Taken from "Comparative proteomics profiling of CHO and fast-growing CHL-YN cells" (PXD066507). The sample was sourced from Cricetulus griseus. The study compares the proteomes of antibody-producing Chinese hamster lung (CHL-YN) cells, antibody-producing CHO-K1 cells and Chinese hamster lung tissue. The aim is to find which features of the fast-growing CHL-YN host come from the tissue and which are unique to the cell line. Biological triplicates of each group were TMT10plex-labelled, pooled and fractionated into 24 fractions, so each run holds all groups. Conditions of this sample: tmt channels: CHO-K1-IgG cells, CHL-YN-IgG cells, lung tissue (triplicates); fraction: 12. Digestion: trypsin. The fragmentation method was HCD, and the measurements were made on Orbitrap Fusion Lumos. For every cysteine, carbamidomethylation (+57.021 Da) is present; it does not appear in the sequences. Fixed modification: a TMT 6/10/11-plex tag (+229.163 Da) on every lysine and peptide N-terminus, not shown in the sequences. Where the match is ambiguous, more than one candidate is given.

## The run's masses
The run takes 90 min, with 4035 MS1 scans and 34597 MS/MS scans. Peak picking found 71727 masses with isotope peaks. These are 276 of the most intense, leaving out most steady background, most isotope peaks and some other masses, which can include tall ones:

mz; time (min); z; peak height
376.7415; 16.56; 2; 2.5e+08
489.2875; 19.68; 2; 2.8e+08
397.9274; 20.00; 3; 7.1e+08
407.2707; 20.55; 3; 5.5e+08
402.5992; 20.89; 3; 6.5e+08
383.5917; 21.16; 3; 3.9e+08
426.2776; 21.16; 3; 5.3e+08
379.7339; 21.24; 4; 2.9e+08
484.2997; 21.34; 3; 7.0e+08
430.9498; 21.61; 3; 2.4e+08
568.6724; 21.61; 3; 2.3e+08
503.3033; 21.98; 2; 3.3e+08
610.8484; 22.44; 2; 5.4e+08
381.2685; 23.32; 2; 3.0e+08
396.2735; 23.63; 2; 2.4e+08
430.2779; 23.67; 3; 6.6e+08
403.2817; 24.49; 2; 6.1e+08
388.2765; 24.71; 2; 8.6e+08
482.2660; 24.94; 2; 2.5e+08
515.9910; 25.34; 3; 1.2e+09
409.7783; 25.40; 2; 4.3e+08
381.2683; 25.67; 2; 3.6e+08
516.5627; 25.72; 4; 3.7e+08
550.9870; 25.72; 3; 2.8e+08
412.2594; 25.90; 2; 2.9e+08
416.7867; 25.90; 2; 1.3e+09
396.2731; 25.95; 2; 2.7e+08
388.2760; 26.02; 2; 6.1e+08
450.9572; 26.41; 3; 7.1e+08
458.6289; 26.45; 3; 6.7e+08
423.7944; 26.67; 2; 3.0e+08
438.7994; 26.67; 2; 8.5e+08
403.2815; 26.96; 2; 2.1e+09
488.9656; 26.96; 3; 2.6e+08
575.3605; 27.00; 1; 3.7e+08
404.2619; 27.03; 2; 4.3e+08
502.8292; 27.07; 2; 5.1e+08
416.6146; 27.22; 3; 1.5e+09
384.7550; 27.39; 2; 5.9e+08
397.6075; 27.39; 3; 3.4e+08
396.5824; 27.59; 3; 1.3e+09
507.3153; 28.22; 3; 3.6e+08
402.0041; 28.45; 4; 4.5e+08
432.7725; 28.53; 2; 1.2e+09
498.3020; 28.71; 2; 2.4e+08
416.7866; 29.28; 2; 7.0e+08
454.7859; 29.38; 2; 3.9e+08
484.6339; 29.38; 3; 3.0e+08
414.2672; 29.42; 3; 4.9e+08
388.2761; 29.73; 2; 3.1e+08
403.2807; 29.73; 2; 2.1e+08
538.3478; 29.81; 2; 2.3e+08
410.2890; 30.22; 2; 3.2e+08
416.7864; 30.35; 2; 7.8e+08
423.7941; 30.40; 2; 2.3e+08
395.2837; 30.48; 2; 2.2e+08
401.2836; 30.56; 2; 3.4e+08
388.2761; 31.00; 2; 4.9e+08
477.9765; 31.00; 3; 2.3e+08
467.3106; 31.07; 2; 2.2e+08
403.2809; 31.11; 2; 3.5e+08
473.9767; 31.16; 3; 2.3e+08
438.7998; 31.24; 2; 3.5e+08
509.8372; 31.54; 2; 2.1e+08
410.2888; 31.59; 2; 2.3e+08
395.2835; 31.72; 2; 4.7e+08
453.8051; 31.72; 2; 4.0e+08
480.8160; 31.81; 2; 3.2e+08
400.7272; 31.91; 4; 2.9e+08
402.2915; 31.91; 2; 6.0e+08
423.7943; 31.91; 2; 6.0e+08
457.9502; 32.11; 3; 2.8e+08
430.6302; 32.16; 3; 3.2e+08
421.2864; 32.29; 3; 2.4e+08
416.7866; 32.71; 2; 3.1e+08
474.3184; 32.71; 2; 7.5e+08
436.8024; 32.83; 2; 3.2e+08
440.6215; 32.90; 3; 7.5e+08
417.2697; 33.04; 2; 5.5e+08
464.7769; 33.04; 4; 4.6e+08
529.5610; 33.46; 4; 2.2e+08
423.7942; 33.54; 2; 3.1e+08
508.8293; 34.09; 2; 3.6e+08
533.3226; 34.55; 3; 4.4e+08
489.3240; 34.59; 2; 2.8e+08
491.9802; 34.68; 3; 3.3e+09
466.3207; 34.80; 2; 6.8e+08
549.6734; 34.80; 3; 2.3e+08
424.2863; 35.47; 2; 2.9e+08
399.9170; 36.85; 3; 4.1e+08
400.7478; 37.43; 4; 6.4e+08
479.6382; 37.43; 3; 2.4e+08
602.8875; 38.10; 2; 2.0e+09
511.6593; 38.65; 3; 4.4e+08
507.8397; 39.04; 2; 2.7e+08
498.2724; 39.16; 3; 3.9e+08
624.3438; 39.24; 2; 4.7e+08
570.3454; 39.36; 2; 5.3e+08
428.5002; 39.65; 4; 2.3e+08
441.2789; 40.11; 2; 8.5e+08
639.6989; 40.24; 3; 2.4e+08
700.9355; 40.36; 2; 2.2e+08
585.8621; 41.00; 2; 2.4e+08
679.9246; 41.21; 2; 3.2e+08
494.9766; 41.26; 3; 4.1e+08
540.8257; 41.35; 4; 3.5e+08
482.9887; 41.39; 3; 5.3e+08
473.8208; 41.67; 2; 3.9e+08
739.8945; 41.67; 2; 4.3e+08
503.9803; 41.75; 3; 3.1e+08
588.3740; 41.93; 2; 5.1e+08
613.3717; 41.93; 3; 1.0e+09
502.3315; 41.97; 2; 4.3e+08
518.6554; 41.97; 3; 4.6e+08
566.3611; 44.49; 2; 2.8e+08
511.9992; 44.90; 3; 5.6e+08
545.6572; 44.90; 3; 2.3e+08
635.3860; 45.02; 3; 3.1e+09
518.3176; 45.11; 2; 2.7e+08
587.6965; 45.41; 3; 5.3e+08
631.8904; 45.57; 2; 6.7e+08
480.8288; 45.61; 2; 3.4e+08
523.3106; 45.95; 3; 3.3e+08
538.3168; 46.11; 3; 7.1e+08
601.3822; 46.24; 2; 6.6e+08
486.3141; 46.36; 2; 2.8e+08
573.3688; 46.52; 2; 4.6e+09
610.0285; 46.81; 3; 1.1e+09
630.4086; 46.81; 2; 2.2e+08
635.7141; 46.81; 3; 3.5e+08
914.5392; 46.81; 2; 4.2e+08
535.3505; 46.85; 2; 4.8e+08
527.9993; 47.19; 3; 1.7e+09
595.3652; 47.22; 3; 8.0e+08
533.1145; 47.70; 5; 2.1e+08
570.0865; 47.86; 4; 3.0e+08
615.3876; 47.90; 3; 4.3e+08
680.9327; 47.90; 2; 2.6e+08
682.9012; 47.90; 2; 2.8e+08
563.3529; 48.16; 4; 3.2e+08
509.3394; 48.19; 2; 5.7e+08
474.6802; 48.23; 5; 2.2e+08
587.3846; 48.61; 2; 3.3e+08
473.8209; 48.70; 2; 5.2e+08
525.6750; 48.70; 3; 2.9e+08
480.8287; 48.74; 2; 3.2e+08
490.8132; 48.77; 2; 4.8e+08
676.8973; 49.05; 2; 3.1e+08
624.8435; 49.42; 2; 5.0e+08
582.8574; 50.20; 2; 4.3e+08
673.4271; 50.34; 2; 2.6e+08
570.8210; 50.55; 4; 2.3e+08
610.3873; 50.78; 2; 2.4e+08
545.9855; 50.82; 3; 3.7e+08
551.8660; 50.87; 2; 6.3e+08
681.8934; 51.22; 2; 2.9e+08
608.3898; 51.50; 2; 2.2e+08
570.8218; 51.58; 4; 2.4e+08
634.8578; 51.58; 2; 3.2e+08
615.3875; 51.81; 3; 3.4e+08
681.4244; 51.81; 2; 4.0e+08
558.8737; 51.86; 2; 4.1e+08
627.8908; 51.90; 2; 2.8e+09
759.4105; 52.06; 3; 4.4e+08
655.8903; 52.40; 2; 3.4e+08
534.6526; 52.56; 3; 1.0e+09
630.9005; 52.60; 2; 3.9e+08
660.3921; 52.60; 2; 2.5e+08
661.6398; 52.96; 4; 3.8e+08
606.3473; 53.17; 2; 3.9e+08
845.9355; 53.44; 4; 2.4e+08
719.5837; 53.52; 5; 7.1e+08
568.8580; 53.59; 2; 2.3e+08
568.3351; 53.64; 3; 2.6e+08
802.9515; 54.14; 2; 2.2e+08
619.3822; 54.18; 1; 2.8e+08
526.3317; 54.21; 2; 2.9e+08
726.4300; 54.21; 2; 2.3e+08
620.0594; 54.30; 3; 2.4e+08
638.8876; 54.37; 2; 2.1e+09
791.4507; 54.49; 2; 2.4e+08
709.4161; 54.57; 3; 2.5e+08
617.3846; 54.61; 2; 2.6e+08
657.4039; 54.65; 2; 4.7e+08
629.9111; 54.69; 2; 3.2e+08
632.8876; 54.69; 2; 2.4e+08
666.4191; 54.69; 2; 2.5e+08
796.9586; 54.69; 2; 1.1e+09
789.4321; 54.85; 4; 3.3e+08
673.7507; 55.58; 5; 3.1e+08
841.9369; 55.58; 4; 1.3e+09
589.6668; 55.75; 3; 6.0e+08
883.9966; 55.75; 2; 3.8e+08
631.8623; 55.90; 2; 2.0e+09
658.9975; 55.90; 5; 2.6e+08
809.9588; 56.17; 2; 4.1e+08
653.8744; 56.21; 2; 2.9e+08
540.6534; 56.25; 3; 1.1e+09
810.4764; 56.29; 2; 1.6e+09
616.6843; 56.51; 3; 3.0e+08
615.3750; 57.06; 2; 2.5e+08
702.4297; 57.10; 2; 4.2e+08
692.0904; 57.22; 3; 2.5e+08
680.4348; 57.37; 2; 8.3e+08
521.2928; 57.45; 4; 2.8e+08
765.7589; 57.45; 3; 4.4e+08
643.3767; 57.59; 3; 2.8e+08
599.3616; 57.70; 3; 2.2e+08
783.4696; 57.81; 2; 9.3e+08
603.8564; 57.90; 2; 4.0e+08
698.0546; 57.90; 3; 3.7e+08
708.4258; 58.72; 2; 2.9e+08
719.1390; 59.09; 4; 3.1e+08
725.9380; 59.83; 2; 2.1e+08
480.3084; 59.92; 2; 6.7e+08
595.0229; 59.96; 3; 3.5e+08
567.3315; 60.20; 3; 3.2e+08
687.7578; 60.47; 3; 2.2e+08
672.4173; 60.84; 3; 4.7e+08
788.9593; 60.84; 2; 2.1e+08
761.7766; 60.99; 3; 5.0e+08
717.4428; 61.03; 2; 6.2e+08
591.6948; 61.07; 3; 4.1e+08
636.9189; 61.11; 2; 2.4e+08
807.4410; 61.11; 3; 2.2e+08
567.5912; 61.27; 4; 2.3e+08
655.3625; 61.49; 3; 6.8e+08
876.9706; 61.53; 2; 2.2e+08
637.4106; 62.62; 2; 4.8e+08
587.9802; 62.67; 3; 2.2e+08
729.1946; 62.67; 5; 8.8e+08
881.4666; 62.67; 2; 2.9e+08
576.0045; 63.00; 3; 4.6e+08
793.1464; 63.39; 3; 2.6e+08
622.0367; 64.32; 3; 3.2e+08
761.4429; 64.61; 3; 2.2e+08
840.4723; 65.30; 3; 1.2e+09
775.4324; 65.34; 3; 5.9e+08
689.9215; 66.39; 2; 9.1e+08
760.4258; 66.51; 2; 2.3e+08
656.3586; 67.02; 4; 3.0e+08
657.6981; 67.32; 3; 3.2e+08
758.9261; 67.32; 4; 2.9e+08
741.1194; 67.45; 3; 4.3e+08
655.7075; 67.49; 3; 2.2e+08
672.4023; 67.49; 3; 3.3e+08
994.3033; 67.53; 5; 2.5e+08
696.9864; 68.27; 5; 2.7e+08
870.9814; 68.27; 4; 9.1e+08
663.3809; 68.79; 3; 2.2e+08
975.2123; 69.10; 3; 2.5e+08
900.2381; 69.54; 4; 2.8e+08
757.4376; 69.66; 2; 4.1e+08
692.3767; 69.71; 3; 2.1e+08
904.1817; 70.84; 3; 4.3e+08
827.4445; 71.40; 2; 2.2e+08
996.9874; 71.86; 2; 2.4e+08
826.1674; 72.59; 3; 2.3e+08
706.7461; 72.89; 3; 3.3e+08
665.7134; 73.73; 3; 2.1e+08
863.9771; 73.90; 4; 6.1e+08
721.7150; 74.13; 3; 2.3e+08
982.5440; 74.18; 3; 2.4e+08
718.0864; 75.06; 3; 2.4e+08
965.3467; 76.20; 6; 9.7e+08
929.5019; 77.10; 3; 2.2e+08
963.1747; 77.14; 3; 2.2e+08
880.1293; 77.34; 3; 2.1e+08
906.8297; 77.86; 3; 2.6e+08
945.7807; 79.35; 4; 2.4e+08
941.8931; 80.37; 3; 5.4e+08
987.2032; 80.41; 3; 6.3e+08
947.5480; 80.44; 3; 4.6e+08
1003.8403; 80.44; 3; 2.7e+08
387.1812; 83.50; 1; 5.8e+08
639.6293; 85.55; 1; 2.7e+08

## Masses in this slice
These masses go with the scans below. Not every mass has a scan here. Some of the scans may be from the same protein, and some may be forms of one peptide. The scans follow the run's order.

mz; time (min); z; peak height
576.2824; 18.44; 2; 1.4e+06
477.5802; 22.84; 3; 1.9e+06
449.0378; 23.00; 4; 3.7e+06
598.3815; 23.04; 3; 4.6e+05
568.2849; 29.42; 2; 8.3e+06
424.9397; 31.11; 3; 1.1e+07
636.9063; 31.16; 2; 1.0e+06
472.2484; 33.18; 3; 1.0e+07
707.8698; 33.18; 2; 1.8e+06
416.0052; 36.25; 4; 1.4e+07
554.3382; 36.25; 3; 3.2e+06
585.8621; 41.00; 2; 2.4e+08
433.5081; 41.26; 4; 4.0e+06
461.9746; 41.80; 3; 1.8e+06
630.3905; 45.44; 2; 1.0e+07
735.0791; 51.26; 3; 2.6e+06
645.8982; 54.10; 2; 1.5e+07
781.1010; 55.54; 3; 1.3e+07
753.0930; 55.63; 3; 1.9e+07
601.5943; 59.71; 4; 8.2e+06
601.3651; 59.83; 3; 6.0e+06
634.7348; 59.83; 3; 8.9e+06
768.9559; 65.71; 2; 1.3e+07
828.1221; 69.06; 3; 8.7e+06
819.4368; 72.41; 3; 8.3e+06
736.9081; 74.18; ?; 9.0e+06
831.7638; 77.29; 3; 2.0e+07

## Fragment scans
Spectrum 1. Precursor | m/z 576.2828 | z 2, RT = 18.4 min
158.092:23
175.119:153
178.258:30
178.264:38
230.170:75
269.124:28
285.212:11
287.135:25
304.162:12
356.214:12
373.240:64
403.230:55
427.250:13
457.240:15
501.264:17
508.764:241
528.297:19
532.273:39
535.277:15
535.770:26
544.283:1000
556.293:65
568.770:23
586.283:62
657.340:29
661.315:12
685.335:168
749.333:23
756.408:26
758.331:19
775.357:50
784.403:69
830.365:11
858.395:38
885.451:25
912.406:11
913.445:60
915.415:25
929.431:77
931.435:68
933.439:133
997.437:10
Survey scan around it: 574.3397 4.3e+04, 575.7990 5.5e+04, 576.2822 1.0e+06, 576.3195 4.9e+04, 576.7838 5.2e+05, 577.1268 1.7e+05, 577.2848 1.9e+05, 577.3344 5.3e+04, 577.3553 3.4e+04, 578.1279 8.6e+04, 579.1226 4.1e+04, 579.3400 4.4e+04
Peak labels: y1 +R = 175.119; y2 +E = 304.162; y3 +V = 403.230; y4 +E = 532.273; y5 +E = 661.315; y6 +N = 775.357; b4 = 749.333; y1-NH3 = 158.092; y2-NH3 = 287.135; y6-NH3 = 758.331; b2-CH4SO = 427.250; b3-CH4SO = 556.293; b4-CH4SO = 685.335; b5-CH4SO = 784.403; b6-CH4SO = 913.445; parent-CH4SO²⁺ = 544.283; tag ion = 230.170
Putative peptide: M[+15.9949]NEEVER (confidence 90%)

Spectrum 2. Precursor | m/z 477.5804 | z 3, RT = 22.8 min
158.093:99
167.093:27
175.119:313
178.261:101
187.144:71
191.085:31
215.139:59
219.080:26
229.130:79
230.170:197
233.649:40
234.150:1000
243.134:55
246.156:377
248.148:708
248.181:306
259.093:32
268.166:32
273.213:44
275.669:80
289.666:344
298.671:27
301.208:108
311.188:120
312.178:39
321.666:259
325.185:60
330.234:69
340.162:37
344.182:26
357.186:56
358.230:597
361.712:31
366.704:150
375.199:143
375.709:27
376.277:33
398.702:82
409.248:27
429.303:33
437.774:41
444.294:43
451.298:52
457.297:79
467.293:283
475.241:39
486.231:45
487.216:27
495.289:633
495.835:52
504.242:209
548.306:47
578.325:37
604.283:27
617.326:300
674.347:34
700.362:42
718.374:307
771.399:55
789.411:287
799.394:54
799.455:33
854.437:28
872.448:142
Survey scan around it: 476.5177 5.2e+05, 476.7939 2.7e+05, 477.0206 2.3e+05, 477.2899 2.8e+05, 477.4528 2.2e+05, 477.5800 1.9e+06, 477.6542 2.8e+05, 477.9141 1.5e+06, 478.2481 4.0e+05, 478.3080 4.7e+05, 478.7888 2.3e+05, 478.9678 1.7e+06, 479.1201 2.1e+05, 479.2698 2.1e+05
Peak labels: y1 +R = 175.119; y2 +A = 246.156; y3 +E = 375.199; y4 +E = 504.242; y5 +L = 617.326; y6 +T = 718.374; y7 +A = 789.411; b1 +A = 301.208; b2 +G = 358.230; b3 +H = 495.289; b3²⁺ = 248.148; b4²⁺ +M[+15.9949] = 321.666; b5²⁺ +A = 357.186; y1-NH3 = 158.093; y2-NH3 = 229.130; y4-H2O = 486.231; y4-NH3 = 487.216; y6-H2O = 700.362; y7-H2O = 771.399; y8-CH4SO = 872.448; b4-CH4SO = 578.325; b6-H2O²⁺ = 398.702; a1 = 273.213; a2 = 330.234; a3 = 467.293; int. TL-CO = 187.144; int. M[+15.9949]A-CO = 191.085; int. TL = 215.139; int. M[+15.9949]A = 219.080; int. LE = 243.134; int. EE = 259.093; int. TLE = 344.182; tag ion = 230.170
Putative peptide: AGHM[+15.9949]ATLEEAR (confidence 99%)

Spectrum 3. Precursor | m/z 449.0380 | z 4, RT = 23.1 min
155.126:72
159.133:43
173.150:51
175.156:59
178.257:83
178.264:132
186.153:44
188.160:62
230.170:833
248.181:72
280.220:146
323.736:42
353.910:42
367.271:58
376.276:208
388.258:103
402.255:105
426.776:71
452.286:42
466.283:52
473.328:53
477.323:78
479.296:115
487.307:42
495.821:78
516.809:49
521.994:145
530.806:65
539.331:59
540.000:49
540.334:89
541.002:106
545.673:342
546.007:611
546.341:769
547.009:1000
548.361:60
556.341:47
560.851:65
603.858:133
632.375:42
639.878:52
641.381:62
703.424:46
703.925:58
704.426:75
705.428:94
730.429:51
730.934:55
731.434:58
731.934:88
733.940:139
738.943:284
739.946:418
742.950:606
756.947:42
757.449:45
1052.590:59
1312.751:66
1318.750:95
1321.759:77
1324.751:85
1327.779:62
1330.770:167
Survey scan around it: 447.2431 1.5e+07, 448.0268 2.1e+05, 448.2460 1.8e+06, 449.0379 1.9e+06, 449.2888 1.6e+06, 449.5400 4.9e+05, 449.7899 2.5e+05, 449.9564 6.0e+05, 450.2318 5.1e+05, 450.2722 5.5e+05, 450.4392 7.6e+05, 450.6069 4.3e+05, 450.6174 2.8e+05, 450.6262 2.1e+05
Peak labels: y1 +K = 376.276; y2²⁺ +K = 367.271; y4²⁺ +QE = 495.821; y6²⁺ +SE = 603.858; b3²⁺ +KSE = 402.255; b4²⁺ +Q = 466.283; b5²⁺ +E = 530.806; y4-NH3²⁺ = 487.307; tag ion = 230.170
Putative peptide: KSEQEKK (confidence 90%)

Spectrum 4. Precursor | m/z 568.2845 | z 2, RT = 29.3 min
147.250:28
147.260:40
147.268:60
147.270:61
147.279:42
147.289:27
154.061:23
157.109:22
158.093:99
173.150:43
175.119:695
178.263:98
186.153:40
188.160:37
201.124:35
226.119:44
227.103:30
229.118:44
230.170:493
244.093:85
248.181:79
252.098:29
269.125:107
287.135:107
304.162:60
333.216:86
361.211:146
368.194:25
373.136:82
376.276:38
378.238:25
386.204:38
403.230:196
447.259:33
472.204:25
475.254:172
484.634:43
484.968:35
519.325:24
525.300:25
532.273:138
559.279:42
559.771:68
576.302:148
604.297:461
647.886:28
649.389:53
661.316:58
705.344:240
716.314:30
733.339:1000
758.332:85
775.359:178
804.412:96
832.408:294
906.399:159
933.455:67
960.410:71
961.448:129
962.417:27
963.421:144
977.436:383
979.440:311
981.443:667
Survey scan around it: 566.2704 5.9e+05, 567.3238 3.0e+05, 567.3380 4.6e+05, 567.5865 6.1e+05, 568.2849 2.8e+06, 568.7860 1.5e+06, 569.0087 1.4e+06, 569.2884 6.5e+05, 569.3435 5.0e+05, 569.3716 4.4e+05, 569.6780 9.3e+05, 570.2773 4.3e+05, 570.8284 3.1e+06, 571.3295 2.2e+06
Compared with scan 1, the neutral mass is about 16.00 Da lighter. Recurring here: that scan's y1, y2, y3, y4, y5 and y6. Moved by the same mass: that scan's b4 to 733.339.
Peak labels: y1 +R = 175.119; y2 +E = 304.162; y3 +V = 403.230; y4 +E = 532.273; y5 +E = 661.316; y6 +N = 775.359; b1 +M = 361.211; b2 +N = 475.254; b3 +E = 604.297; b4 +E = 733.339; b5 +V = 832.408; b6 +E = 961.448; y1-H2O = 157.109; y1-NH3 = 158.093; y2-NH3 = 287.135; y3-NH3 = 386.204; y6-NH3 = 758.332; b4-NH3 = 716.314; a1 = 333.216; a2 = 447.259; a3 = 576.302; a4 = 705.344; a5 = 804.412; a6 = 933.455; parent-H2O²⁺ = 559.279; parent-NH3²⁺ = 559.771; int. EV-CO = 201.124; int. EV = 229.118; int. NE = 244.093; int. NEE = 373.136; int. NEEV = 472.204; tag ion = 230.170
Putative peptide: MNEEVER (confidence 99%)

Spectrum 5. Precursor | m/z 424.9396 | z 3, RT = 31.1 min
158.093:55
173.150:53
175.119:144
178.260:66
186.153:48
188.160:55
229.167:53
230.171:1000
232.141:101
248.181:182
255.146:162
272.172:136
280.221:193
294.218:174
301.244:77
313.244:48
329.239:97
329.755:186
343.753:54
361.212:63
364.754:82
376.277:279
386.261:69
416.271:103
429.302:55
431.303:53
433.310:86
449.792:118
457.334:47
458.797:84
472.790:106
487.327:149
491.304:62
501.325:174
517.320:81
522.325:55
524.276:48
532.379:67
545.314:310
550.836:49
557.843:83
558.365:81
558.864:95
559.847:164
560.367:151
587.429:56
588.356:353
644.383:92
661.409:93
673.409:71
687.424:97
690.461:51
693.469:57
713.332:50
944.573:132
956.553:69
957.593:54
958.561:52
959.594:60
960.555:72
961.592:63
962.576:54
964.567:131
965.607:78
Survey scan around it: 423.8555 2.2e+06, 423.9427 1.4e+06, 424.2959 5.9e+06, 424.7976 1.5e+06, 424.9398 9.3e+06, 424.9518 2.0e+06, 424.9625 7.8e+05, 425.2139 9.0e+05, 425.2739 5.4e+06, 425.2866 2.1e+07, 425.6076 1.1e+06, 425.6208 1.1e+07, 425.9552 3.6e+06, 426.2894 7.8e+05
Peak labels: y1 +R = 175.119; y2 +P = 272.172; y4²⁺ +VK = 364.754; y6 +SE = 944.573; y6²⁺ = 472.790; b1 +V = 329.239; b2 +S = 416.271; b3 +E = 545.314; b4 +V = 644.383; b5²⁺ +K = 501.325; y1-NH3 = 158.093; y2-NH3 = 255.146; a1 = 301.244; a3 = 517.320; int. SEVK = 673.409; tag ion = 230.171
Putative peptide: VSEVKPR (confidence 99%)

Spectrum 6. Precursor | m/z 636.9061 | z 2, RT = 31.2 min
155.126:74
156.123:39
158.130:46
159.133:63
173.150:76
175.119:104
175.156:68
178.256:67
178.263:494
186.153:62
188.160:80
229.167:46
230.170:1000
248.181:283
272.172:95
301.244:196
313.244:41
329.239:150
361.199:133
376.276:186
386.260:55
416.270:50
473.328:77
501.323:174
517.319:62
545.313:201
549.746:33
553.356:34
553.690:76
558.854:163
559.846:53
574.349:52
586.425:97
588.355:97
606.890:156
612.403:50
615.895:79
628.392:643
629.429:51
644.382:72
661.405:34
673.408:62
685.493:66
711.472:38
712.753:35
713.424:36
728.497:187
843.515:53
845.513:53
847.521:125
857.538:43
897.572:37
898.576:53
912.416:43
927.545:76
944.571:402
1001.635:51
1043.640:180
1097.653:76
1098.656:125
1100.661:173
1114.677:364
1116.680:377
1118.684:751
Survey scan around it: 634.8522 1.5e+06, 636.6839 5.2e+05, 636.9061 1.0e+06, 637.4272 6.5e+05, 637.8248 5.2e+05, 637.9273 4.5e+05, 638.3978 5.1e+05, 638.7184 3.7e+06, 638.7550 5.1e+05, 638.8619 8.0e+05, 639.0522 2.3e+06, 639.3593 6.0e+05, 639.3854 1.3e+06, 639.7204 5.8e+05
The same neutral mass as scan 5, in a different charge state and at about the same time. Recurring here: scan 5's b1, b2, b3, b4, b5²⁺, y1, y2 and y6.
Peak labels: y1 +R = 175.119; y2 +P = 272.172; y3 +K = 629.429; y4 +V = 728.497; y5 +E = 857.538; y6 +S = 944.571; b1 +V = 329.239; b2 +S = 416.270; b3 +E = 545.313; b4 +V = 644.382; b5 +K = 1001.635; b5²⁺ = 501.323; y3-NH3 = 612.403; y4-NH3 = 711.472; y6-NH3 = 927.545; a1 = 301.244; a3 = 517.319; parent-NH3²⁺ = 628.392; int. SEVK = 673.408; tag ion = 230.170
Putative peptide: VSEVKPR (confidence 99%)

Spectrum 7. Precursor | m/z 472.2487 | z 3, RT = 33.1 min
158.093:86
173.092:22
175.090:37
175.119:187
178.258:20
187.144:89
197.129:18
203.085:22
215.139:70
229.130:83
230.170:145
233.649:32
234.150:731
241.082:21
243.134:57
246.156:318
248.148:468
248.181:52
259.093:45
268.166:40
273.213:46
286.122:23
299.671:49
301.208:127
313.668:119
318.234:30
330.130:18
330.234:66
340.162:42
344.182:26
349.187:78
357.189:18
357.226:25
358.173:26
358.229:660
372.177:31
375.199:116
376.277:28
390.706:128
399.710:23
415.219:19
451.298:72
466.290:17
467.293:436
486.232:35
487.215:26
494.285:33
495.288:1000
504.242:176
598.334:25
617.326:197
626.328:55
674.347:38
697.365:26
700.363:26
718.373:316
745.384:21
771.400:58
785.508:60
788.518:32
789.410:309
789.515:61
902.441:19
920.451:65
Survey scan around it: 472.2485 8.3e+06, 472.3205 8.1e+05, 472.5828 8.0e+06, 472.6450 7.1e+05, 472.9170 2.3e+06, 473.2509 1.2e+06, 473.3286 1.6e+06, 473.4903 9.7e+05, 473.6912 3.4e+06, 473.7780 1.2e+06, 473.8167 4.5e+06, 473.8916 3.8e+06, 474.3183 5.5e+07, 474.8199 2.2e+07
Against scan 2, the neutral mass is about 16.00 Da lighter. The peaks in common include scan 2's b3²⁺, y1, y2, y3, y4, y5, y6 and y7. Shifted by that mass, divided by the ion's charge: scan 2's b4²⁺ to 313.668, b5²⁺ to 349.187.
Peak labels: y1 +R = 175.119; y2 +A = 246.156; y3 +E = 375.199; y4 +E = 504.242; y5 +L = 617.326; y6 +T = 718.373; y7 +A = 789.410; y8 +M = 920.451; b1 +A = 301.208; b2 +G = 358.229; b3 +H = 495.288; b3²⁺ = 248.148; b4 +M = 626.328; b4²⁺ = 313.668; b5 +A = 697.365; b5²⁺ = 349.187; b6²⁺ +T = 399.710; y1-NH3 = 158.093; y2-NH3 = 229.130; y3-H2O = 357.189; y3-NH3 = 358.173; y4-H2O = 486.232; y4-NH3 = 487.215; y6-H2O = 700.363; y7-H2O = 771.400; y8-H2O = 902.441; b6-H2O²⁺ = 390.706; a1 = 273.213; a2 = 330.234; a3 = 467.293; a4 = 598.334; int. AT = 173.092; int. MA-CO = 175.090; int. TL-CO = 187.144; int. TL-H2O = 197.129; int. MA = 203.085; int. TL = 215.139; int. EE-H2O = 241.082; int. LE = 243.134; int. EE = 259.093; int. EEA = 330.130; int. TLE = 344.182; int. LEE = 372.177; int. ATLE = 415.219; tag ion = 230.170
Putative peptide: AGHMATLEEAR (confidence 99%)

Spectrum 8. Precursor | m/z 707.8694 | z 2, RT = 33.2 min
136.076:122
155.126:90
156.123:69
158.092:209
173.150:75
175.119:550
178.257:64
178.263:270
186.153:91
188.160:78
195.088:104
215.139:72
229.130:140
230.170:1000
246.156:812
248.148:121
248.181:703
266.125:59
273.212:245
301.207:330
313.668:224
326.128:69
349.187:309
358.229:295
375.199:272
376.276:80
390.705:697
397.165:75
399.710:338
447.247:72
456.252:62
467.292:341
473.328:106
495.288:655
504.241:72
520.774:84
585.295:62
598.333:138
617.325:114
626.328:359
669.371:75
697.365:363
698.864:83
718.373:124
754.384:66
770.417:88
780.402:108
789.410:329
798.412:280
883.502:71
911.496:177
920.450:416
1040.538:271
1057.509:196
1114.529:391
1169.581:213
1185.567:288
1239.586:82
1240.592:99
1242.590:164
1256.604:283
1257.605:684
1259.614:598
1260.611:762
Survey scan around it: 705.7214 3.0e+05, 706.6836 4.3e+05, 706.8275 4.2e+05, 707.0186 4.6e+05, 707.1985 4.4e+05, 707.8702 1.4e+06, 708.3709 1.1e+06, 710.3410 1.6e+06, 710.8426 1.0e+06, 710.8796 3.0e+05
Same neutral mass as scan 7, at another charge and at about the same time. The peaks in common include scan 7's y1, y2, y3, y4, y5, y6, y7 and y8.
Peak labels: y1 +R = 175.119; y2 +A = 246.156; y3 +E = 375.199; y4 +E = 504.241; y5 +L = 617.325; y6 +T = 718.373; y7 +A = 789.410; y8 +M = 920.450; y9 +H = 1057.509; y10 +G = 1114.529; b1 +A = 301.207; b2 +G = 358.229; b3 +H = 495.288; b4 +M = 626.328; b5 +A = 697.365; b5²⁺ = 349.187; b6 +T = 798.412; b6²⁺ = 399.710; b7 +L = 911.496; b7²⁺ = 456.252; b8 +E = 1040.538; b8²⁺ = 520.774; b9 +E = 1169.581; b9²⁺ = 585.295; y1-NH3 = 158.092; y2-NH3 = 229.130; b6-H2O = 780.402; b6-H2O²⁺ = 390.705; b7-H2O²⁺ = 447.247; a1 = 273.212; a3 = 467.292; a4 = 598.333; a5 = 669.371; a6 = 770.417; a7 = 883.502; parent-H2O²⁺ = 698.864; int. GH = 195.088; int. TL = 215.139; int. GHM = 326.128; int. GHMA = 397.165; tag ion = 230.170
Putative peptide: AGHMATLEEAR (confidence 99%)

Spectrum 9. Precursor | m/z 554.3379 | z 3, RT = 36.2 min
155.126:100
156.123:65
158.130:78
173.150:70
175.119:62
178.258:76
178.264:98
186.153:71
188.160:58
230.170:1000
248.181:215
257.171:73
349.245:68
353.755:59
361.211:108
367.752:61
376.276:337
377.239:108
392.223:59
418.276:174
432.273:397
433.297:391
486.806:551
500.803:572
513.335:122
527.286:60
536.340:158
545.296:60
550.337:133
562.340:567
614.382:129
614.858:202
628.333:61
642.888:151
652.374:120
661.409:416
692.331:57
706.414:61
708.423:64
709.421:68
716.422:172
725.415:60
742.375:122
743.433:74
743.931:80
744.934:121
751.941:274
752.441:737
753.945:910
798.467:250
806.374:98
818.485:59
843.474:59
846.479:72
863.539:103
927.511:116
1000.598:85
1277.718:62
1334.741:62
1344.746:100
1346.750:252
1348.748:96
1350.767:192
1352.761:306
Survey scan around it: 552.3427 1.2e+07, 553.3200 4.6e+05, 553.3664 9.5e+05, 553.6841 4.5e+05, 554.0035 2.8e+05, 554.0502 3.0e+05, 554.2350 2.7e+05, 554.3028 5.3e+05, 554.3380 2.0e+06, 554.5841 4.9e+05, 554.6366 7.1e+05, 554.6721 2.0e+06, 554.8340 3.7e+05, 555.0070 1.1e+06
Peak labels: y1 +K = 376.276; y2 +G = 433.297; y3 +E = 562.340; y4 +V = 661.409; y5 +H = 798.467; y6 +E = 927.511; y7²⁺ +K = 642.888; b1 +F = 377.239; b2²⁺ +K = 367.752; b3 +E = 863.539; b3²⁺ = 432.273; b4 +H = 1000.598; b4²⁺ = 500.803; b5²⁺ +V = 550.337; b6²⁺ +E = 614.858; a1 = 349.245; tag ion = 230.170
Putative peptide: FKEHVEGK (confidence 99%)

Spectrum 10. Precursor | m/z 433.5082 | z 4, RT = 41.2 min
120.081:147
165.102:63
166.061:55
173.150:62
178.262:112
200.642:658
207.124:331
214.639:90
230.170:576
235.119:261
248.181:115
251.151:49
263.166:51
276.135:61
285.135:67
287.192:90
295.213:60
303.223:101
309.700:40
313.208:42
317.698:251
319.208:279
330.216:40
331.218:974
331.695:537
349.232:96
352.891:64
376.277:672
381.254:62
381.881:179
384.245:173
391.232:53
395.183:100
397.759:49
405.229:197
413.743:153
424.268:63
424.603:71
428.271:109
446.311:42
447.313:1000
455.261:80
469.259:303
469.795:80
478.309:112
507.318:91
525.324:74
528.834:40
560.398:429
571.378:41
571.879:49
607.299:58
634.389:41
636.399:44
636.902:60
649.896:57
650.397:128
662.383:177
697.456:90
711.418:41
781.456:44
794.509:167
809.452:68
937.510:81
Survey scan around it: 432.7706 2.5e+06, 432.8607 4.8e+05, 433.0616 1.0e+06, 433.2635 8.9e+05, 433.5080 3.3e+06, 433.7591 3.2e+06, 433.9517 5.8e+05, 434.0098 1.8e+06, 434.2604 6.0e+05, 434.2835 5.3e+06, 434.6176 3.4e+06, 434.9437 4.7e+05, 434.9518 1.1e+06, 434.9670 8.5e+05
Peak labels: y1 +K = 376.277; y2 +A = 447.313; y3 +L = 560.398; y4 +H = 697.456; y4²⁺ = 349.232; y5 +P = 794.509; y5²⁺ = 397.759; b1 +T = 331.218; b2 +P = 428.271; b3 +P = 525.324; b4 +H = 662.383; b4²⁺ = 331.695; b5 +F = 809.452; b5²⁺ = 405.229; b6 +Q = 937.510; b6²⁺ = 469.259; b3-H2O = 507.318; a1 = 303.223; a4 = 634.389; a5 = 781.456; int. PH-CO = 207.124; int. PH = 235.119; int. HL = 251.151; int. FQ = 276.135; int. HF = 285.135; int. PPHFQ = 607.299; immonium F = 120.081; tag ion = 230.170
Putative peptide: TPPHFQPHLAK (confidence 99%)

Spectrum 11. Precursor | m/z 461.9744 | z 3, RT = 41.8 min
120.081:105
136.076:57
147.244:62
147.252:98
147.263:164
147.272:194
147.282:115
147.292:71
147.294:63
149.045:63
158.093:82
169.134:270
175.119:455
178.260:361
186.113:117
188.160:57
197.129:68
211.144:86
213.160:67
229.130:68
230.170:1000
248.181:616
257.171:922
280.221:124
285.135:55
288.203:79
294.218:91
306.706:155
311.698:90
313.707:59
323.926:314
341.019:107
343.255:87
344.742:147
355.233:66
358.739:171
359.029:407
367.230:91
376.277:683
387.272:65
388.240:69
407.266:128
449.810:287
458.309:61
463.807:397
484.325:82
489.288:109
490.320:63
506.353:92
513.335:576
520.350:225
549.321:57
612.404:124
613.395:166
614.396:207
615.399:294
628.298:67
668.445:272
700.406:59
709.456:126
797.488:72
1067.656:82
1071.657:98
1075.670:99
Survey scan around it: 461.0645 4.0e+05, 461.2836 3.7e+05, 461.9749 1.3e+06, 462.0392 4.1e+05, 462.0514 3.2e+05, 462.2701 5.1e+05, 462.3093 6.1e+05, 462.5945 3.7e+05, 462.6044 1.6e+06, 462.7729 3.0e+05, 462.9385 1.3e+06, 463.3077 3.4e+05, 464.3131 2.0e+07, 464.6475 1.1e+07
Peak labels: y1 +R = 175.119; y4 +IVA = 458.309; y6 +PL = 668.445; y7 +E = 797.488; b1²⁺ +K = 294.218; b2²⁺ +E = 358.739; b3²⁺ +P = 407.266; b4²⁺ +L = 463.807; b5²⁺ +I = 520.350; y1-NH3 = 158.093; y2-NH3 = 229.130; tag ion = 230.170
Putative peptide: KEPLIVAR (confidence 99%)

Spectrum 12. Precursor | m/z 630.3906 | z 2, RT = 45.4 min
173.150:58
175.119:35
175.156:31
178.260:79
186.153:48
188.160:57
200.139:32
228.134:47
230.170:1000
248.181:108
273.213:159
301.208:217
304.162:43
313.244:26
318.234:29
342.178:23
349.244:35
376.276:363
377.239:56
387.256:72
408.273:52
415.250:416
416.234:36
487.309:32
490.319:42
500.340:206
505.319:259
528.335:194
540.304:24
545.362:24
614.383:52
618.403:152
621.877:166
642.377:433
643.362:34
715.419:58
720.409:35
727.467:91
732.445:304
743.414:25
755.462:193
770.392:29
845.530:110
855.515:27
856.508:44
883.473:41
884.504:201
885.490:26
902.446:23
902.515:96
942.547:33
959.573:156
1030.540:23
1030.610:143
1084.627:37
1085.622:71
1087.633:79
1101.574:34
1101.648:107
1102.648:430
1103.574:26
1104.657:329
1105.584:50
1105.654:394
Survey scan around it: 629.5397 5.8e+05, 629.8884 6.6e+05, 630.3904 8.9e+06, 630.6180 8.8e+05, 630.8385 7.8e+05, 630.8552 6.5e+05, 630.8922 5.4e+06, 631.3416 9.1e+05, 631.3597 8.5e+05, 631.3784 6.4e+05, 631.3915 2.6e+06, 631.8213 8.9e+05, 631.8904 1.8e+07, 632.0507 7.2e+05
Peak labels: y1 +K = 376.276; y2 +E = 505.319; y3 +L = 618.403; y4 +N = 732.445; y5 +L = 845.530; y6 +N = 959.573; b1 +A = 301.208; b2 +N = 415.250; b3 +L = 528.335; b4 +N = 642.377; b5 +L = 755.462; b6 +E = 884.504; y2-H2O = 487.309; y4-NH3 = 715.419; y6-NH3 = 942.547; a1 = 273.213; a2 = 387.256; a3 = 500.340; a4 = 614.383; a5 = 727.467; a6 = 856.508; parent-NH3²⁺ = 621.877; int. NL-CO = 200.139; int. NL = 228.134; int. NLN = 342.178; tag ion = 230.170
Putative peptide: ANLNLEK (confidence 65%); ANINIEK (confidence 30%)

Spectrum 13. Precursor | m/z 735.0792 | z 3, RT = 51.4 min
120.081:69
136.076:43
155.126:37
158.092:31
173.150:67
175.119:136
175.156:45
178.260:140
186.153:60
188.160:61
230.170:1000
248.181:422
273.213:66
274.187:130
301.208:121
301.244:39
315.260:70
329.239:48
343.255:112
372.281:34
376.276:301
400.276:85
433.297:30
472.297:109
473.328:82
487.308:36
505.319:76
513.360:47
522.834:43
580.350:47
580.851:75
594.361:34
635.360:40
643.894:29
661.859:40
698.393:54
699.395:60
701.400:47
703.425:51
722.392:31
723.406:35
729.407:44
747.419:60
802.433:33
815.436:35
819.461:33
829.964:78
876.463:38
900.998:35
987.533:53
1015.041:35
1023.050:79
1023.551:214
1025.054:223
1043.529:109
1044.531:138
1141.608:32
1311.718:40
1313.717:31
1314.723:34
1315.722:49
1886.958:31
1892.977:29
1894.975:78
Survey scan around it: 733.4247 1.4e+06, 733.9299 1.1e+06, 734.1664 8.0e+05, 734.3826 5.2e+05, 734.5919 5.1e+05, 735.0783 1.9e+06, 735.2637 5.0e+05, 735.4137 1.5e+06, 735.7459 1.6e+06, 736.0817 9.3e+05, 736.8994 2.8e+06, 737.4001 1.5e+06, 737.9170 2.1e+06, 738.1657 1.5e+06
Peak labels: y1 +K = 376.276; y2 +E = 505.319; y4 +NQ = 747.419; y5 +E = 876.463; b1 +L = 343.255; b2 +E = 472.297; b3 +Y = 635.360; b4 +S = 722.392; y2-H2O = 487.308; a1 = 315.260; parent-NH3³⁺ = 729.407; immonium F = 120.081; immonium Y = 136.076; tag ion = 230.170
Putative peptide: LEYSTFKENQEK (confidence 99%)

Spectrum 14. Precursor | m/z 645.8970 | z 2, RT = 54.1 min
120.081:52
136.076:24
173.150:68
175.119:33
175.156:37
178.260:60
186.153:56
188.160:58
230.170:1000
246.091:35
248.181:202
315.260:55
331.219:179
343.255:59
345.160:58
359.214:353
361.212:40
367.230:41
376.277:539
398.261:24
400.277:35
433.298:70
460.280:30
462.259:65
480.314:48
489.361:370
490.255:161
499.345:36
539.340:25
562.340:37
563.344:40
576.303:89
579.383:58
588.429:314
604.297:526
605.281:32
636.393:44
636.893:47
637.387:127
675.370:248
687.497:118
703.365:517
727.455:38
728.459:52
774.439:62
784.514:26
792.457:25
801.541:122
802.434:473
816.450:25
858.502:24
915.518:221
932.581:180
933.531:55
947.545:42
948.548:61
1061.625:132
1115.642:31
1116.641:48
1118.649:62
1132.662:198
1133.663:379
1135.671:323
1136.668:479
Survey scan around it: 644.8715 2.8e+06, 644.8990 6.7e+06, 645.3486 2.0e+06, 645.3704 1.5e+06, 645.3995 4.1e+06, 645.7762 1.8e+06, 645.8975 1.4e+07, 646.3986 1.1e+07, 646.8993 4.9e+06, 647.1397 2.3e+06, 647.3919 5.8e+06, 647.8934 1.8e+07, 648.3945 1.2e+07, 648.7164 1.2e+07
Peak labels: y1 +K = 376.277; y2 +L = 489.361; y3 +V = 588.429; y4 +V = 687.497; y5 +N = 801.541; y6 +M = 932.581; b1 +E = 359.214; b2 +M = 490.255; b3 +N = 604.297; b4 +V = 703.365; b5 +V = 802.434; b6 +L = 915.518; y5-NH3 = 784.514; a1 = 331.219; a2 = 462.259; a3 = 576.303; a4 = 675.370; a5 = 774.439; parent-H2O²⁺ = 636.893; parent-NH3²⁺ = 637.387; int. MN = 246.091; int. MNV = 345.160; tag ion = 230.170
Putative peptide: EMNVVLK (confidence 99%)

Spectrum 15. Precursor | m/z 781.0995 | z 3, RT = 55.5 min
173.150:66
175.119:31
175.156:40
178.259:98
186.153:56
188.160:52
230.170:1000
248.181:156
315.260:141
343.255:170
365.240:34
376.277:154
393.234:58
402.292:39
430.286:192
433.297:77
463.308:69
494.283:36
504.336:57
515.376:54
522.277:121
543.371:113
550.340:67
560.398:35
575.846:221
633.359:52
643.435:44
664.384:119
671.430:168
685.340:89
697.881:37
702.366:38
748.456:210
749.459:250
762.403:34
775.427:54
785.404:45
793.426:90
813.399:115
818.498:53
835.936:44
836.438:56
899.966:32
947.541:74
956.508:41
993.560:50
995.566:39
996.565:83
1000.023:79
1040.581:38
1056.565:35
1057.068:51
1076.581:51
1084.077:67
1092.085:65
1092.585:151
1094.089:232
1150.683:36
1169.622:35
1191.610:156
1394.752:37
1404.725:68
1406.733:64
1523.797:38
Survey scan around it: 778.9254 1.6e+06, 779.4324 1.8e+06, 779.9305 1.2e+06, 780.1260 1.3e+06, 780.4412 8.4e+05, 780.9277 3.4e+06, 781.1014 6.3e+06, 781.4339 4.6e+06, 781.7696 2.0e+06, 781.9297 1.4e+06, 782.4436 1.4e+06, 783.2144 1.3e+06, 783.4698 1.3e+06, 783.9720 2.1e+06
Peak labels: y1 +K = 376.277; y2 +S = 463.308; y3 +S = 550.340; y4 +N = 664.384; y5 +E = 793.426; y6 +K = 1150.683; y6²⁺ = 575.846; y7²⁺ +D = 633.359; y8 +E = 1394.752; y8²⁺ = 697.881; y9 +E = 1523.797; y9²⁺ = 762.403; y10²⁺ +F = 835.936; y11²⁺ +Q = 899.966; y12²⁺ +L = 956.508; y13²⁺ +S = 1000.023; b1 +L = 343.255; b2 +S = 430.286; b3 +L = 543.371; b4 +Q = 671.430; b5 +F = 818.498; b6 +E = 947.541; b7 +E = 1076.581; b8 +D = 1191.610; a1 = 315.260; a2 = 402.292; a3 = 515.376; a4 = 643.435; parent-NH3³⁺ = 775.427; tag ion = 230.170; y10²⁺+i = 836.438
Putative peptide: LSLQFEEDKENSSK (confidence 99%)

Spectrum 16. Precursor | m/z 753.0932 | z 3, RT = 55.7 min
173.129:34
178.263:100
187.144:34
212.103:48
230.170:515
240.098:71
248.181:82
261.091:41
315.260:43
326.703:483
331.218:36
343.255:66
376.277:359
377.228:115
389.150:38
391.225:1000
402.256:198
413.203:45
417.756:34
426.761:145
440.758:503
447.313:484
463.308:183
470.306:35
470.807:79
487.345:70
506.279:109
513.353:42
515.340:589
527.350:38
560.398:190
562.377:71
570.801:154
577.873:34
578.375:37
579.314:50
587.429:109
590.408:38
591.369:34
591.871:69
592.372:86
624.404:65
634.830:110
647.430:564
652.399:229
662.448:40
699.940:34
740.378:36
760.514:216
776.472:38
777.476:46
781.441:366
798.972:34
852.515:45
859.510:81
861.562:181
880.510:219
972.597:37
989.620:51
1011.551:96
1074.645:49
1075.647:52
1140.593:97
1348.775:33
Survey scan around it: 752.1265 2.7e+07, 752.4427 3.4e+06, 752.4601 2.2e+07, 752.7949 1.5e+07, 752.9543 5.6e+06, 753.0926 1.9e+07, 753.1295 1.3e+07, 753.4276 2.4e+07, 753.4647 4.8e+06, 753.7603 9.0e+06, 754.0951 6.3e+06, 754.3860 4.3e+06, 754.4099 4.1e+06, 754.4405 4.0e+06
Peak labels: y1 +K = 376.277; y2 +A = 447.313; y3 +I = 560.398; y4 +S = 647.430; y5 +I = 760.514; y6 +T = 861.562; y7 +Q = 989.620; b1 +T = 331.218; b2 +A = 402.256; b3 +I = 515.340; b4 +H = 652.399; b4²⁺ = 326.703; b5 +E = 781.441; b5²⁺ = 391.225; b6 +V = 880.510; b6²⁺ = 440.758; b7 +M = 1011.551; b7²⁺ = 506.279; b8 +E = 1140.593; b8²⁺ = 570.801; b9²⁺ +Q = 634.830; y7-NH3 = 972.597; b11-H2O²⁺ = 740.378; a3 = 487.345; a4 = 624.404; a6 = 852.515; int. ME = 261.091; int. MEQ = 389.150; tag ion = 230.170
Putative peptide: TAIHEVMEQQTISIAK (confidence 99%)

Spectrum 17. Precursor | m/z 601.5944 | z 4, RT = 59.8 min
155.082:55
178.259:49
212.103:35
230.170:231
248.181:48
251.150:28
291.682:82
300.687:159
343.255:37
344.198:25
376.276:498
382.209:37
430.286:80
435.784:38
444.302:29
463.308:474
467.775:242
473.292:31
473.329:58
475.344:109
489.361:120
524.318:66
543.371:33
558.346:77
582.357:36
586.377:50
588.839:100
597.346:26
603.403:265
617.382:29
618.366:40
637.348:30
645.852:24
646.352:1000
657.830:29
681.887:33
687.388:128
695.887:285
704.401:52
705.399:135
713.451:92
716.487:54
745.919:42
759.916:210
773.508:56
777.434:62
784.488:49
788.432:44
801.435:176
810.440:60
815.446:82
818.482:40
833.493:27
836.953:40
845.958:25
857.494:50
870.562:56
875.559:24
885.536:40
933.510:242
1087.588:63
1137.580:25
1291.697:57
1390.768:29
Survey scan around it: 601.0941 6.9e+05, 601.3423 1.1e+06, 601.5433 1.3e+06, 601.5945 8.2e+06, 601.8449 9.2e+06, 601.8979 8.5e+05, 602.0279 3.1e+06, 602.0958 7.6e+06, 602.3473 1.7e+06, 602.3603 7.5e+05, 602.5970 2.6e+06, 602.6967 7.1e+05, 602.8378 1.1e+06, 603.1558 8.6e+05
Peak labels: y1 +K = 376.276; y2 +S = 463.308; y3²⁺ +H = 300.687; y4 +L = 713.451; y5 +A = 784.488; y6 +T = 885.536; b4²⁺ = 467.775; b5²⁺ +L = 524.318; b6²⁺ +E = 588.839; b7 +D = 1291.697; b7²⁺ = 646.352; b8 +V = 1390.768; b8²⁺ = 695.887; b9²⁺ +Q = 759.916; b10²⁺ +T = 810.440; b11²⁺ +A = 845.958; y3-H2O = 582.357; y3-H2O²⁺ = 291.682; b7-H2O²⁺ = 637.348; b10-H2O²⁺ = 801.435; b11-H2O²⁺ = 836.953; int. LH = 251.150; tag ion = 230.170
Putative peptide: MKTDLEDVQTALHSK (confidence 99%)
Another precursor seems to contribute: TVQEQLSALQVK (3+, m/z 601.36): b2 = 430.286; y2 = 475.344; b3 = 558.346; y3 = 603.403; b4 = 687.388; y4 = 716.487; b5 = 815.446

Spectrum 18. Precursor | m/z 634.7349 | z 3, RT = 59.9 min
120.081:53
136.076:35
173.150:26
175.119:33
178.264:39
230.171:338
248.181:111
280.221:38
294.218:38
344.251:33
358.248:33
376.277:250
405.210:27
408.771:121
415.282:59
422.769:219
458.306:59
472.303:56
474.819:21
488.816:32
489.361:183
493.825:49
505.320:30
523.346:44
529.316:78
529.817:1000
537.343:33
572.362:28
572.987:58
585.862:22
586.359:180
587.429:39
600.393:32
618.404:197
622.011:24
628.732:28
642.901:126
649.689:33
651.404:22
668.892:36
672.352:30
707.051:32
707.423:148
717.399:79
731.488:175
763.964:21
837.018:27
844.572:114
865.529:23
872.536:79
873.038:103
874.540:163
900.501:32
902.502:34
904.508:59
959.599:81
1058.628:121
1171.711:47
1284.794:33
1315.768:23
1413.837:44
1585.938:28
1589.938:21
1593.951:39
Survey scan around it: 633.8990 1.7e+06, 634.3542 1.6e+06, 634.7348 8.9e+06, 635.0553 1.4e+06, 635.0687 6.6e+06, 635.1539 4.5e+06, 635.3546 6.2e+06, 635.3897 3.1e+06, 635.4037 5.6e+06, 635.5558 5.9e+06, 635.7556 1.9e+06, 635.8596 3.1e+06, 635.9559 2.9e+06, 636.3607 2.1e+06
Peak labels: y1 +K = 376.277; y2 +L = 489.361; y3 +E = 618.404; y4 +L = 731.488; y5 +I = 844.572; y6 +D = 959.599; y9 +QEV = 1315.768; b1 +K = 587.429; b1²⁺ = 294.218; b2²⁺ +Q = 358.248; b3²⁺ +E = 422.769; b4²⁺ +V = 472.303; b5 +D = 1058.628; b5²⁺ = 529.817; b6 +I = 1171.711; b6²⁺ = 586.359; b7 +L = 1284.794; b7²⁺ = 642.901; b8 +E = 1413.837; b8²⁺ = 707.423; b9²⁺ +L = 763.964; y3-H2O = 600.393; parent-H2O³⁺ = 628.732; tag ion = 230.171
Putative peptide: KQEVDILELK (confidence 99%)

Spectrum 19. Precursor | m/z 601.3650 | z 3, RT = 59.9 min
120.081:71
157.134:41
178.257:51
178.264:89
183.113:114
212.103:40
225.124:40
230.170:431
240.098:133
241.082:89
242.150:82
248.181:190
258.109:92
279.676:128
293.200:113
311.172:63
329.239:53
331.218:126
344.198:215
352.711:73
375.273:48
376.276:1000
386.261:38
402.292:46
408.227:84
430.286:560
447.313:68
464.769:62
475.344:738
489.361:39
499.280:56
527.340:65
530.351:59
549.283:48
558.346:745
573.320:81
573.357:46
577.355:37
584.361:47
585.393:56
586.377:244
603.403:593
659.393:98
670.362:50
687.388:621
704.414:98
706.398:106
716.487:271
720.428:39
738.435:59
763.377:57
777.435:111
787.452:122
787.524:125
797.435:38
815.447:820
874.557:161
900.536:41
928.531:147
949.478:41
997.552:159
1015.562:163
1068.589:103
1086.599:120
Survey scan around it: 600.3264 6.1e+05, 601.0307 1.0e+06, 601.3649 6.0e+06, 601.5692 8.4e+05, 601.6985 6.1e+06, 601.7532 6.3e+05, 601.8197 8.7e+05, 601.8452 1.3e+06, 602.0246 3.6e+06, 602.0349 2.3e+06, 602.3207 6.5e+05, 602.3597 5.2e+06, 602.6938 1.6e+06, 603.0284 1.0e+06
Peak labels: y1 +K = 376.276; y2 +V = 475.344; y3 +Q = 603.403; y4 +L = 716.487; y5 +A = 787.524; y6 +S = 874.557; b1 +T = 331.218; b2 +V = 430.286; b3 +Q = 558.346; b4 +E = 687.388; b5 +Q = 815.447; b6 +L = 928.531; b7 +S = 1015.562; b8 +A = 1086.599; y3-H2O = 585.393; y3-NH3 = 586.377; b4-NH3 = 670.362; b5-H2O = 797.435; b7-H2O = 997.552; b8-H2O = 1068.589; a2 = 402.292; a3 = 530.351; a4 = 659.393; a5 = 787.452; a6 = 900.536; int. QE-H2O = 240.098; int. QL = 242.150; int. QE = 258.109; tag ion = 230.170
Putative peptide: TVQEQLSALQVK (confidence 99%)

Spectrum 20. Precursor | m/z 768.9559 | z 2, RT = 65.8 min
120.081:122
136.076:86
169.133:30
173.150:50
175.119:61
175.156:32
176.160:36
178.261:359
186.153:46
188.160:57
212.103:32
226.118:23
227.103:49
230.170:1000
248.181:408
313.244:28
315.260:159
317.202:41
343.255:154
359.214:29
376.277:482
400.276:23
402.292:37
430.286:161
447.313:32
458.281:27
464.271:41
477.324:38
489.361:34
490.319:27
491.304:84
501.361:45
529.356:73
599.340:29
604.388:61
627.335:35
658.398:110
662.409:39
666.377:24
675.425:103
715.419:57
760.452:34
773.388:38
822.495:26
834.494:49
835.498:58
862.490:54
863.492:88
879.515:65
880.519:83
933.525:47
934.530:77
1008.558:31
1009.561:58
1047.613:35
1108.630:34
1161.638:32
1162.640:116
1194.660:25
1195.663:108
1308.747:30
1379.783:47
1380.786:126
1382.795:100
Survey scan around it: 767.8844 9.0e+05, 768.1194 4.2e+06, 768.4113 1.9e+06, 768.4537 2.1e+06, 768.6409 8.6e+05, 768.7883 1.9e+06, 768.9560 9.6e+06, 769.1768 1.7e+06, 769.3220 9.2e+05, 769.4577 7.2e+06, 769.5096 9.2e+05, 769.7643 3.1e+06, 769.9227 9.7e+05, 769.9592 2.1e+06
Peak labels: y1 +K = 376.277; y2 +D = 491.304; y3 +L = 604.388; y4 +A = 675.425; y5 +F = 822.495; y6 +G = 879.515; y7 +E = 1008.558; y9 +SV = 1194.660; b1 +L = 343.255; b2 +S = 430.286; b3 +V = 529.356; b4 +E = 658.398; b5 +G = 715.419; b6 +F = 862.490; b7 +A = 933.525; b9 +LD = 1161.638; a1 = 315.260; a2 = 402.292; a3 = 501.361; a6 = 834.494; immonium F = 120.081; tag ion = 230.170
Putative peptide: LSVEGFALDK (confidence 99%)

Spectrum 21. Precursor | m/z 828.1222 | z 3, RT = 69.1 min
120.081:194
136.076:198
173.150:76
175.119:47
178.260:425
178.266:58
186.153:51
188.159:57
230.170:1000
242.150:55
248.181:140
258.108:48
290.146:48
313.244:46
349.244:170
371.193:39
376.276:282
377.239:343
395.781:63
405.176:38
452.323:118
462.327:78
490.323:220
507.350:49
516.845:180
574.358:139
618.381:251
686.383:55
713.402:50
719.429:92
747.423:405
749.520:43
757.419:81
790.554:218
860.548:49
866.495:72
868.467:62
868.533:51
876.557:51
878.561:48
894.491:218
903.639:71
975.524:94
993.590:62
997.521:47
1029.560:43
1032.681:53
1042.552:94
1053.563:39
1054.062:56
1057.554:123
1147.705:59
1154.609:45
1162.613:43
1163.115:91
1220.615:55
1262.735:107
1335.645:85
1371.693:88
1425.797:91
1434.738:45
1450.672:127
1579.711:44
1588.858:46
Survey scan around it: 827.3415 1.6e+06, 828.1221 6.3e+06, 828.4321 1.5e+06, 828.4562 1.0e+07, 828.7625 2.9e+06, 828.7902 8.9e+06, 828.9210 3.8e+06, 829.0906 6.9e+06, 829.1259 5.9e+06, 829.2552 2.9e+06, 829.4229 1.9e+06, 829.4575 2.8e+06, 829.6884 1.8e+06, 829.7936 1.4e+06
Peak labels: y1 +K = 376.276; y3 +GK = 790.554; y3²⁺ = 395.781; y4 +L = 903.639; y4²⁺ = 452.323; y5 +E = 1032.681; y5²⁺ = 516.845; y6 +D = 1147.705; y6²⁺ = 574.358; y7 +D = 1262.735; y8 +Y = 1425.797; y8²⁺ = 713.402; y9 +Y = 1588.858; y10²⁺ +F = 868.467; y13²⁺ +LQE = 1053.563; b1 +F = 377.239; b2 +L = 490.323; b3 +Q = 618.381; b4 +E = 747.423; b5 +F = 894.491; b6 +Y = 1057.554; b7 +Y = 1220.615; b8 +D = 1335.645; b9 +D = 1450.672; b10 +E = 1579.711; a1 = 349.244; a2 = 462.327; a4 = 719.429; a5 = 866.495; a6 = 1029.560; int. LQ = 242.150; int. QE = 258.108; int. LQE = 371.193; int. QEF = 405.176; immonium F = 120.081; immonium Y = 136.076; tag ion = 230.170; y13²⁺+i = 1054.062
Putative peptide: FLQEFYYDDELGKK (confidence 99%)

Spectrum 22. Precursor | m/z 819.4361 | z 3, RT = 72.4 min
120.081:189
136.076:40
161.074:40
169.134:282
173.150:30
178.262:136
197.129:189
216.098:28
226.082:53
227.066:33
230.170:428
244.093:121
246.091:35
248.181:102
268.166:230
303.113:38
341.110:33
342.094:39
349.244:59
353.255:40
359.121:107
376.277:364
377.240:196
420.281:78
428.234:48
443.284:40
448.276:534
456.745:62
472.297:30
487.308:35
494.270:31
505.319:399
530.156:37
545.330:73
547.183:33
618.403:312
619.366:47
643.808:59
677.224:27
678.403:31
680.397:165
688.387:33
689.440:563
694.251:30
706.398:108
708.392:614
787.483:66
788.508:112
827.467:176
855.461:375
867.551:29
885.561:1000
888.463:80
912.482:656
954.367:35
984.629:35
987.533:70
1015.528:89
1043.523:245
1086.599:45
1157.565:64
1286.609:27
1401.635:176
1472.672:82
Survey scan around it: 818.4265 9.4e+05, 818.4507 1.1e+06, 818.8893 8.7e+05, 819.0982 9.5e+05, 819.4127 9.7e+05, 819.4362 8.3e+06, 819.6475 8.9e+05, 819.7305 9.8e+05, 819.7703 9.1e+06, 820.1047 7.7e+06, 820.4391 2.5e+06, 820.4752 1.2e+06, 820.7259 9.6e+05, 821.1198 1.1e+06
Peak labels: y1 +K = 376.277; y2 +E = 505.319; y3 +I = 618.403; y4 +A = 689.440; y5 +V = 788.508; y6 +P = 885.561; y6²⁺ = 443.284; y7 +V = 984.629; b1 +F = 377.240; b2 +A = 448.276; b3 +P = 545.330; b4 +Y = 708.392; b5 +F = 855.461; b6 +G = 912.482; b7 +M = 1043.523; b8 +N = 1157.565; b9 +E = 1286.609; b10 +D = 1401.635; b11 +A = 1472.672; y2-H2O = 487.308; y6-H2O = 867.551; a1 = 349.244; a2 = 420.281; a4 = 680.397; a5 = 827.467; a7 = 1015.528; int. VP-CO = 169.134; int. VP = 197.129; int. NE-CO = 216.098; int. NE-H2O = 226.082; int. NE = 244.093; int. MN = 246.091; int. AVP = 268.166; int. GMN = 303.113; int. NED-H2O = 341.110; int. NED = 359.121; immonium F = 120.081; immonium Y = 136.076; tag ion = 230.170
Putative peptide: FAPYFGMNEDAVPVAIEK (confidence 99%)

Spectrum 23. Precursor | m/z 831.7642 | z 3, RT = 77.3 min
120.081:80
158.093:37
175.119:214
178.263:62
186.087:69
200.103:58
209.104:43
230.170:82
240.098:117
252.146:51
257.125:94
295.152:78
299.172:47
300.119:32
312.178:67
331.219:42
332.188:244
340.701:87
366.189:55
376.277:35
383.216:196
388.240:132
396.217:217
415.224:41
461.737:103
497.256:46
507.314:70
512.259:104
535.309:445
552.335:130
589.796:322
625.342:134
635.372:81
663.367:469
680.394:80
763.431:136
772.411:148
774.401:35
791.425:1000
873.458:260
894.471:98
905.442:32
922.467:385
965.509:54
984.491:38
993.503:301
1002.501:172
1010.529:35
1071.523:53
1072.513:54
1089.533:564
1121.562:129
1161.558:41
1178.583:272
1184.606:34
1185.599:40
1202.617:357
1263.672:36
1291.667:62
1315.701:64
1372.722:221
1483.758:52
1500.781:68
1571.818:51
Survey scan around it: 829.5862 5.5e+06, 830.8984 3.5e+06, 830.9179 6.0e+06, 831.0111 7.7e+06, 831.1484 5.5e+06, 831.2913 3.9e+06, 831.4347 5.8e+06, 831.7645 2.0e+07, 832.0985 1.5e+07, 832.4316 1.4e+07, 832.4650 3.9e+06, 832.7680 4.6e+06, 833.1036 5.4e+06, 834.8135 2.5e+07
Peak labels: y1 +R = 175.119; y2 +H = 312.178; y3 +A = 383.216; y4 +E = 512.259; y5 +L = 625.342; y6 +F = 772.411; y7 +T = 873.458; y8 +E = 1002.501; y9 +S = 1089.533; y10 +L = 1202.617; y11 +L = 1315.701; y12 +G = 1372.722; y13 +Q = 1500.781; y14 +A = 1571.818; b1 +T = 331.219; b2 +G = 388.240; b3 +F = 535.309; b4 +Q = 663.367; b5 +Q = 791.425; b6 +M = 922.467; b7 +A = 993.503; b8 +Q = 1121.562; b9 +G = 1178.583; b10 +L = 1291.667; y1-NH3 = 158.093; y2-NH3 = 295.152; y3-NH3 = 366.189; y8-H2O = 984.491; y9-H2O = 1071.523; y9-NH3 = 1072.513; y10-H2O = 1184.606; y10-NH3 = 1185.599; y13-NH3 = 1483.758; b5-NH3 = 774.401; b6-NH3 = 905.442; b9-NH3 = 1161.558; a3 = 507.314; a4 = 635.372; a5 = 763.431; a6 = 894.471; a7 = 965.509; a10 = 1263.672; int. QG = 186.087; int. AQ = 200.103; int. AH = 209.104; int. QQ = 257.125; int. QGL = 299.172; immonium F = 120.081; tag ion = 230.170
Putative peptide: TGFQQMAQGLLSETFLEAHR (confidence 99%)

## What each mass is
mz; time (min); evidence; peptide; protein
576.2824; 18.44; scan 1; M[+15.9949]NEEVER; Kif15
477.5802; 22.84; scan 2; AGHM[+15.9949]ATLEEAR; Importin subunit beta-1 (A0A061HXH9)
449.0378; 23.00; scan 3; KSEQEKK; Kif15
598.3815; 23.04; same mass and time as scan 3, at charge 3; KSEQEKK; Kif15
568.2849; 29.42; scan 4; MNEEVER; Kif15
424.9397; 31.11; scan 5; VSEVKPR; Mcm7
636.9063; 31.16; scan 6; VSEVKPR; Mcm7
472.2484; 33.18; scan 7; AGHMATLEEAR; Importin subunit beta-1 (A0A061HXH9)
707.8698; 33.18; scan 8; AGHMATLEEAR; Importin subunit beta-1 (A0A061HXH9)
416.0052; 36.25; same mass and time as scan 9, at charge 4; FKEHVEGK; Importin subunit beta-1 (A0A061HXH9)
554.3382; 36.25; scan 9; FKEHVEGK; Importin subunit beta-1 (A0A061HXH9)
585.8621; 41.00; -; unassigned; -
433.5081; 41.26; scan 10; TPPHFQPHLAK; Kif15
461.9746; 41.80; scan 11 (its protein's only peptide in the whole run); KEPLIVAR; Cars2 (rests on one peptide)
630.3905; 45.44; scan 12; ANLNLEK (I or L uncertain); Kif15
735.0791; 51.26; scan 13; LEYSTFKENQEK; Kif15
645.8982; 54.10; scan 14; EMNVVLK; Importin subunit beta-1 (A0A061HXH9)
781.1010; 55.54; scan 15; LSLQFEEDKENSSK; Kif15
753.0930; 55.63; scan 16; TAIHEVMEQQTISIAK; Mcm7
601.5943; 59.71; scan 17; MKTDLEDVQTALHSK; Kif15
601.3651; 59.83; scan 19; TVQEQLSALQVK; Kif15
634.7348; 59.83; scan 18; KQEVDILELK; Kif15
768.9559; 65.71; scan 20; LSVEGFALDK; Importin subunit beta-1 (A0A061HXH9)
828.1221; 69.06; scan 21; FLQEFYYDDELGKK; Mcm7
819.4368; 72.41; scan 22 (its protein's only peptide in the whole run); FAPYFGMNEDAVPVAIEK; Carboxylic ester hydrolase (A0A9J7FJ68) (rests on one peptide)
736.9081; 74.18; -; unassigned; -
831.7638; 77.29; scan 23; TGFQQMAQGLLSETFLEAHR; Mcm7

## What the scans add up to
- Scans 1, 3, 4, 10, 12, 13, 15, 17, 18 and 19: 9 peptides of Kinesin-like protein KIF15 (Kif15, A0A8C2QL71). These scans cover residues 427-433, 626-632, 721-732, 819-830, 916-929, 1035-1044, 1144-1154, 1267-1281 and 1288-1294 of its 1389 residues.
- Scans 2, 7, 8, 9, 14 and 20: 4 peptides of Importin subunit beta-1 (H671_7g18578, A0A061HXH9). These scans cover residues 478-484, 629-639, 642-649 and 767-776 of its 1580 residues.
- Scans 5, 6, 16, 21 and 23: 4 peptides of DNA replication licensing factor MCM7 (Mcm7, A0A8C2MVH8). These scans cover residues 16-29, 170-176, 283-302 and 456-471 of its 719 residues.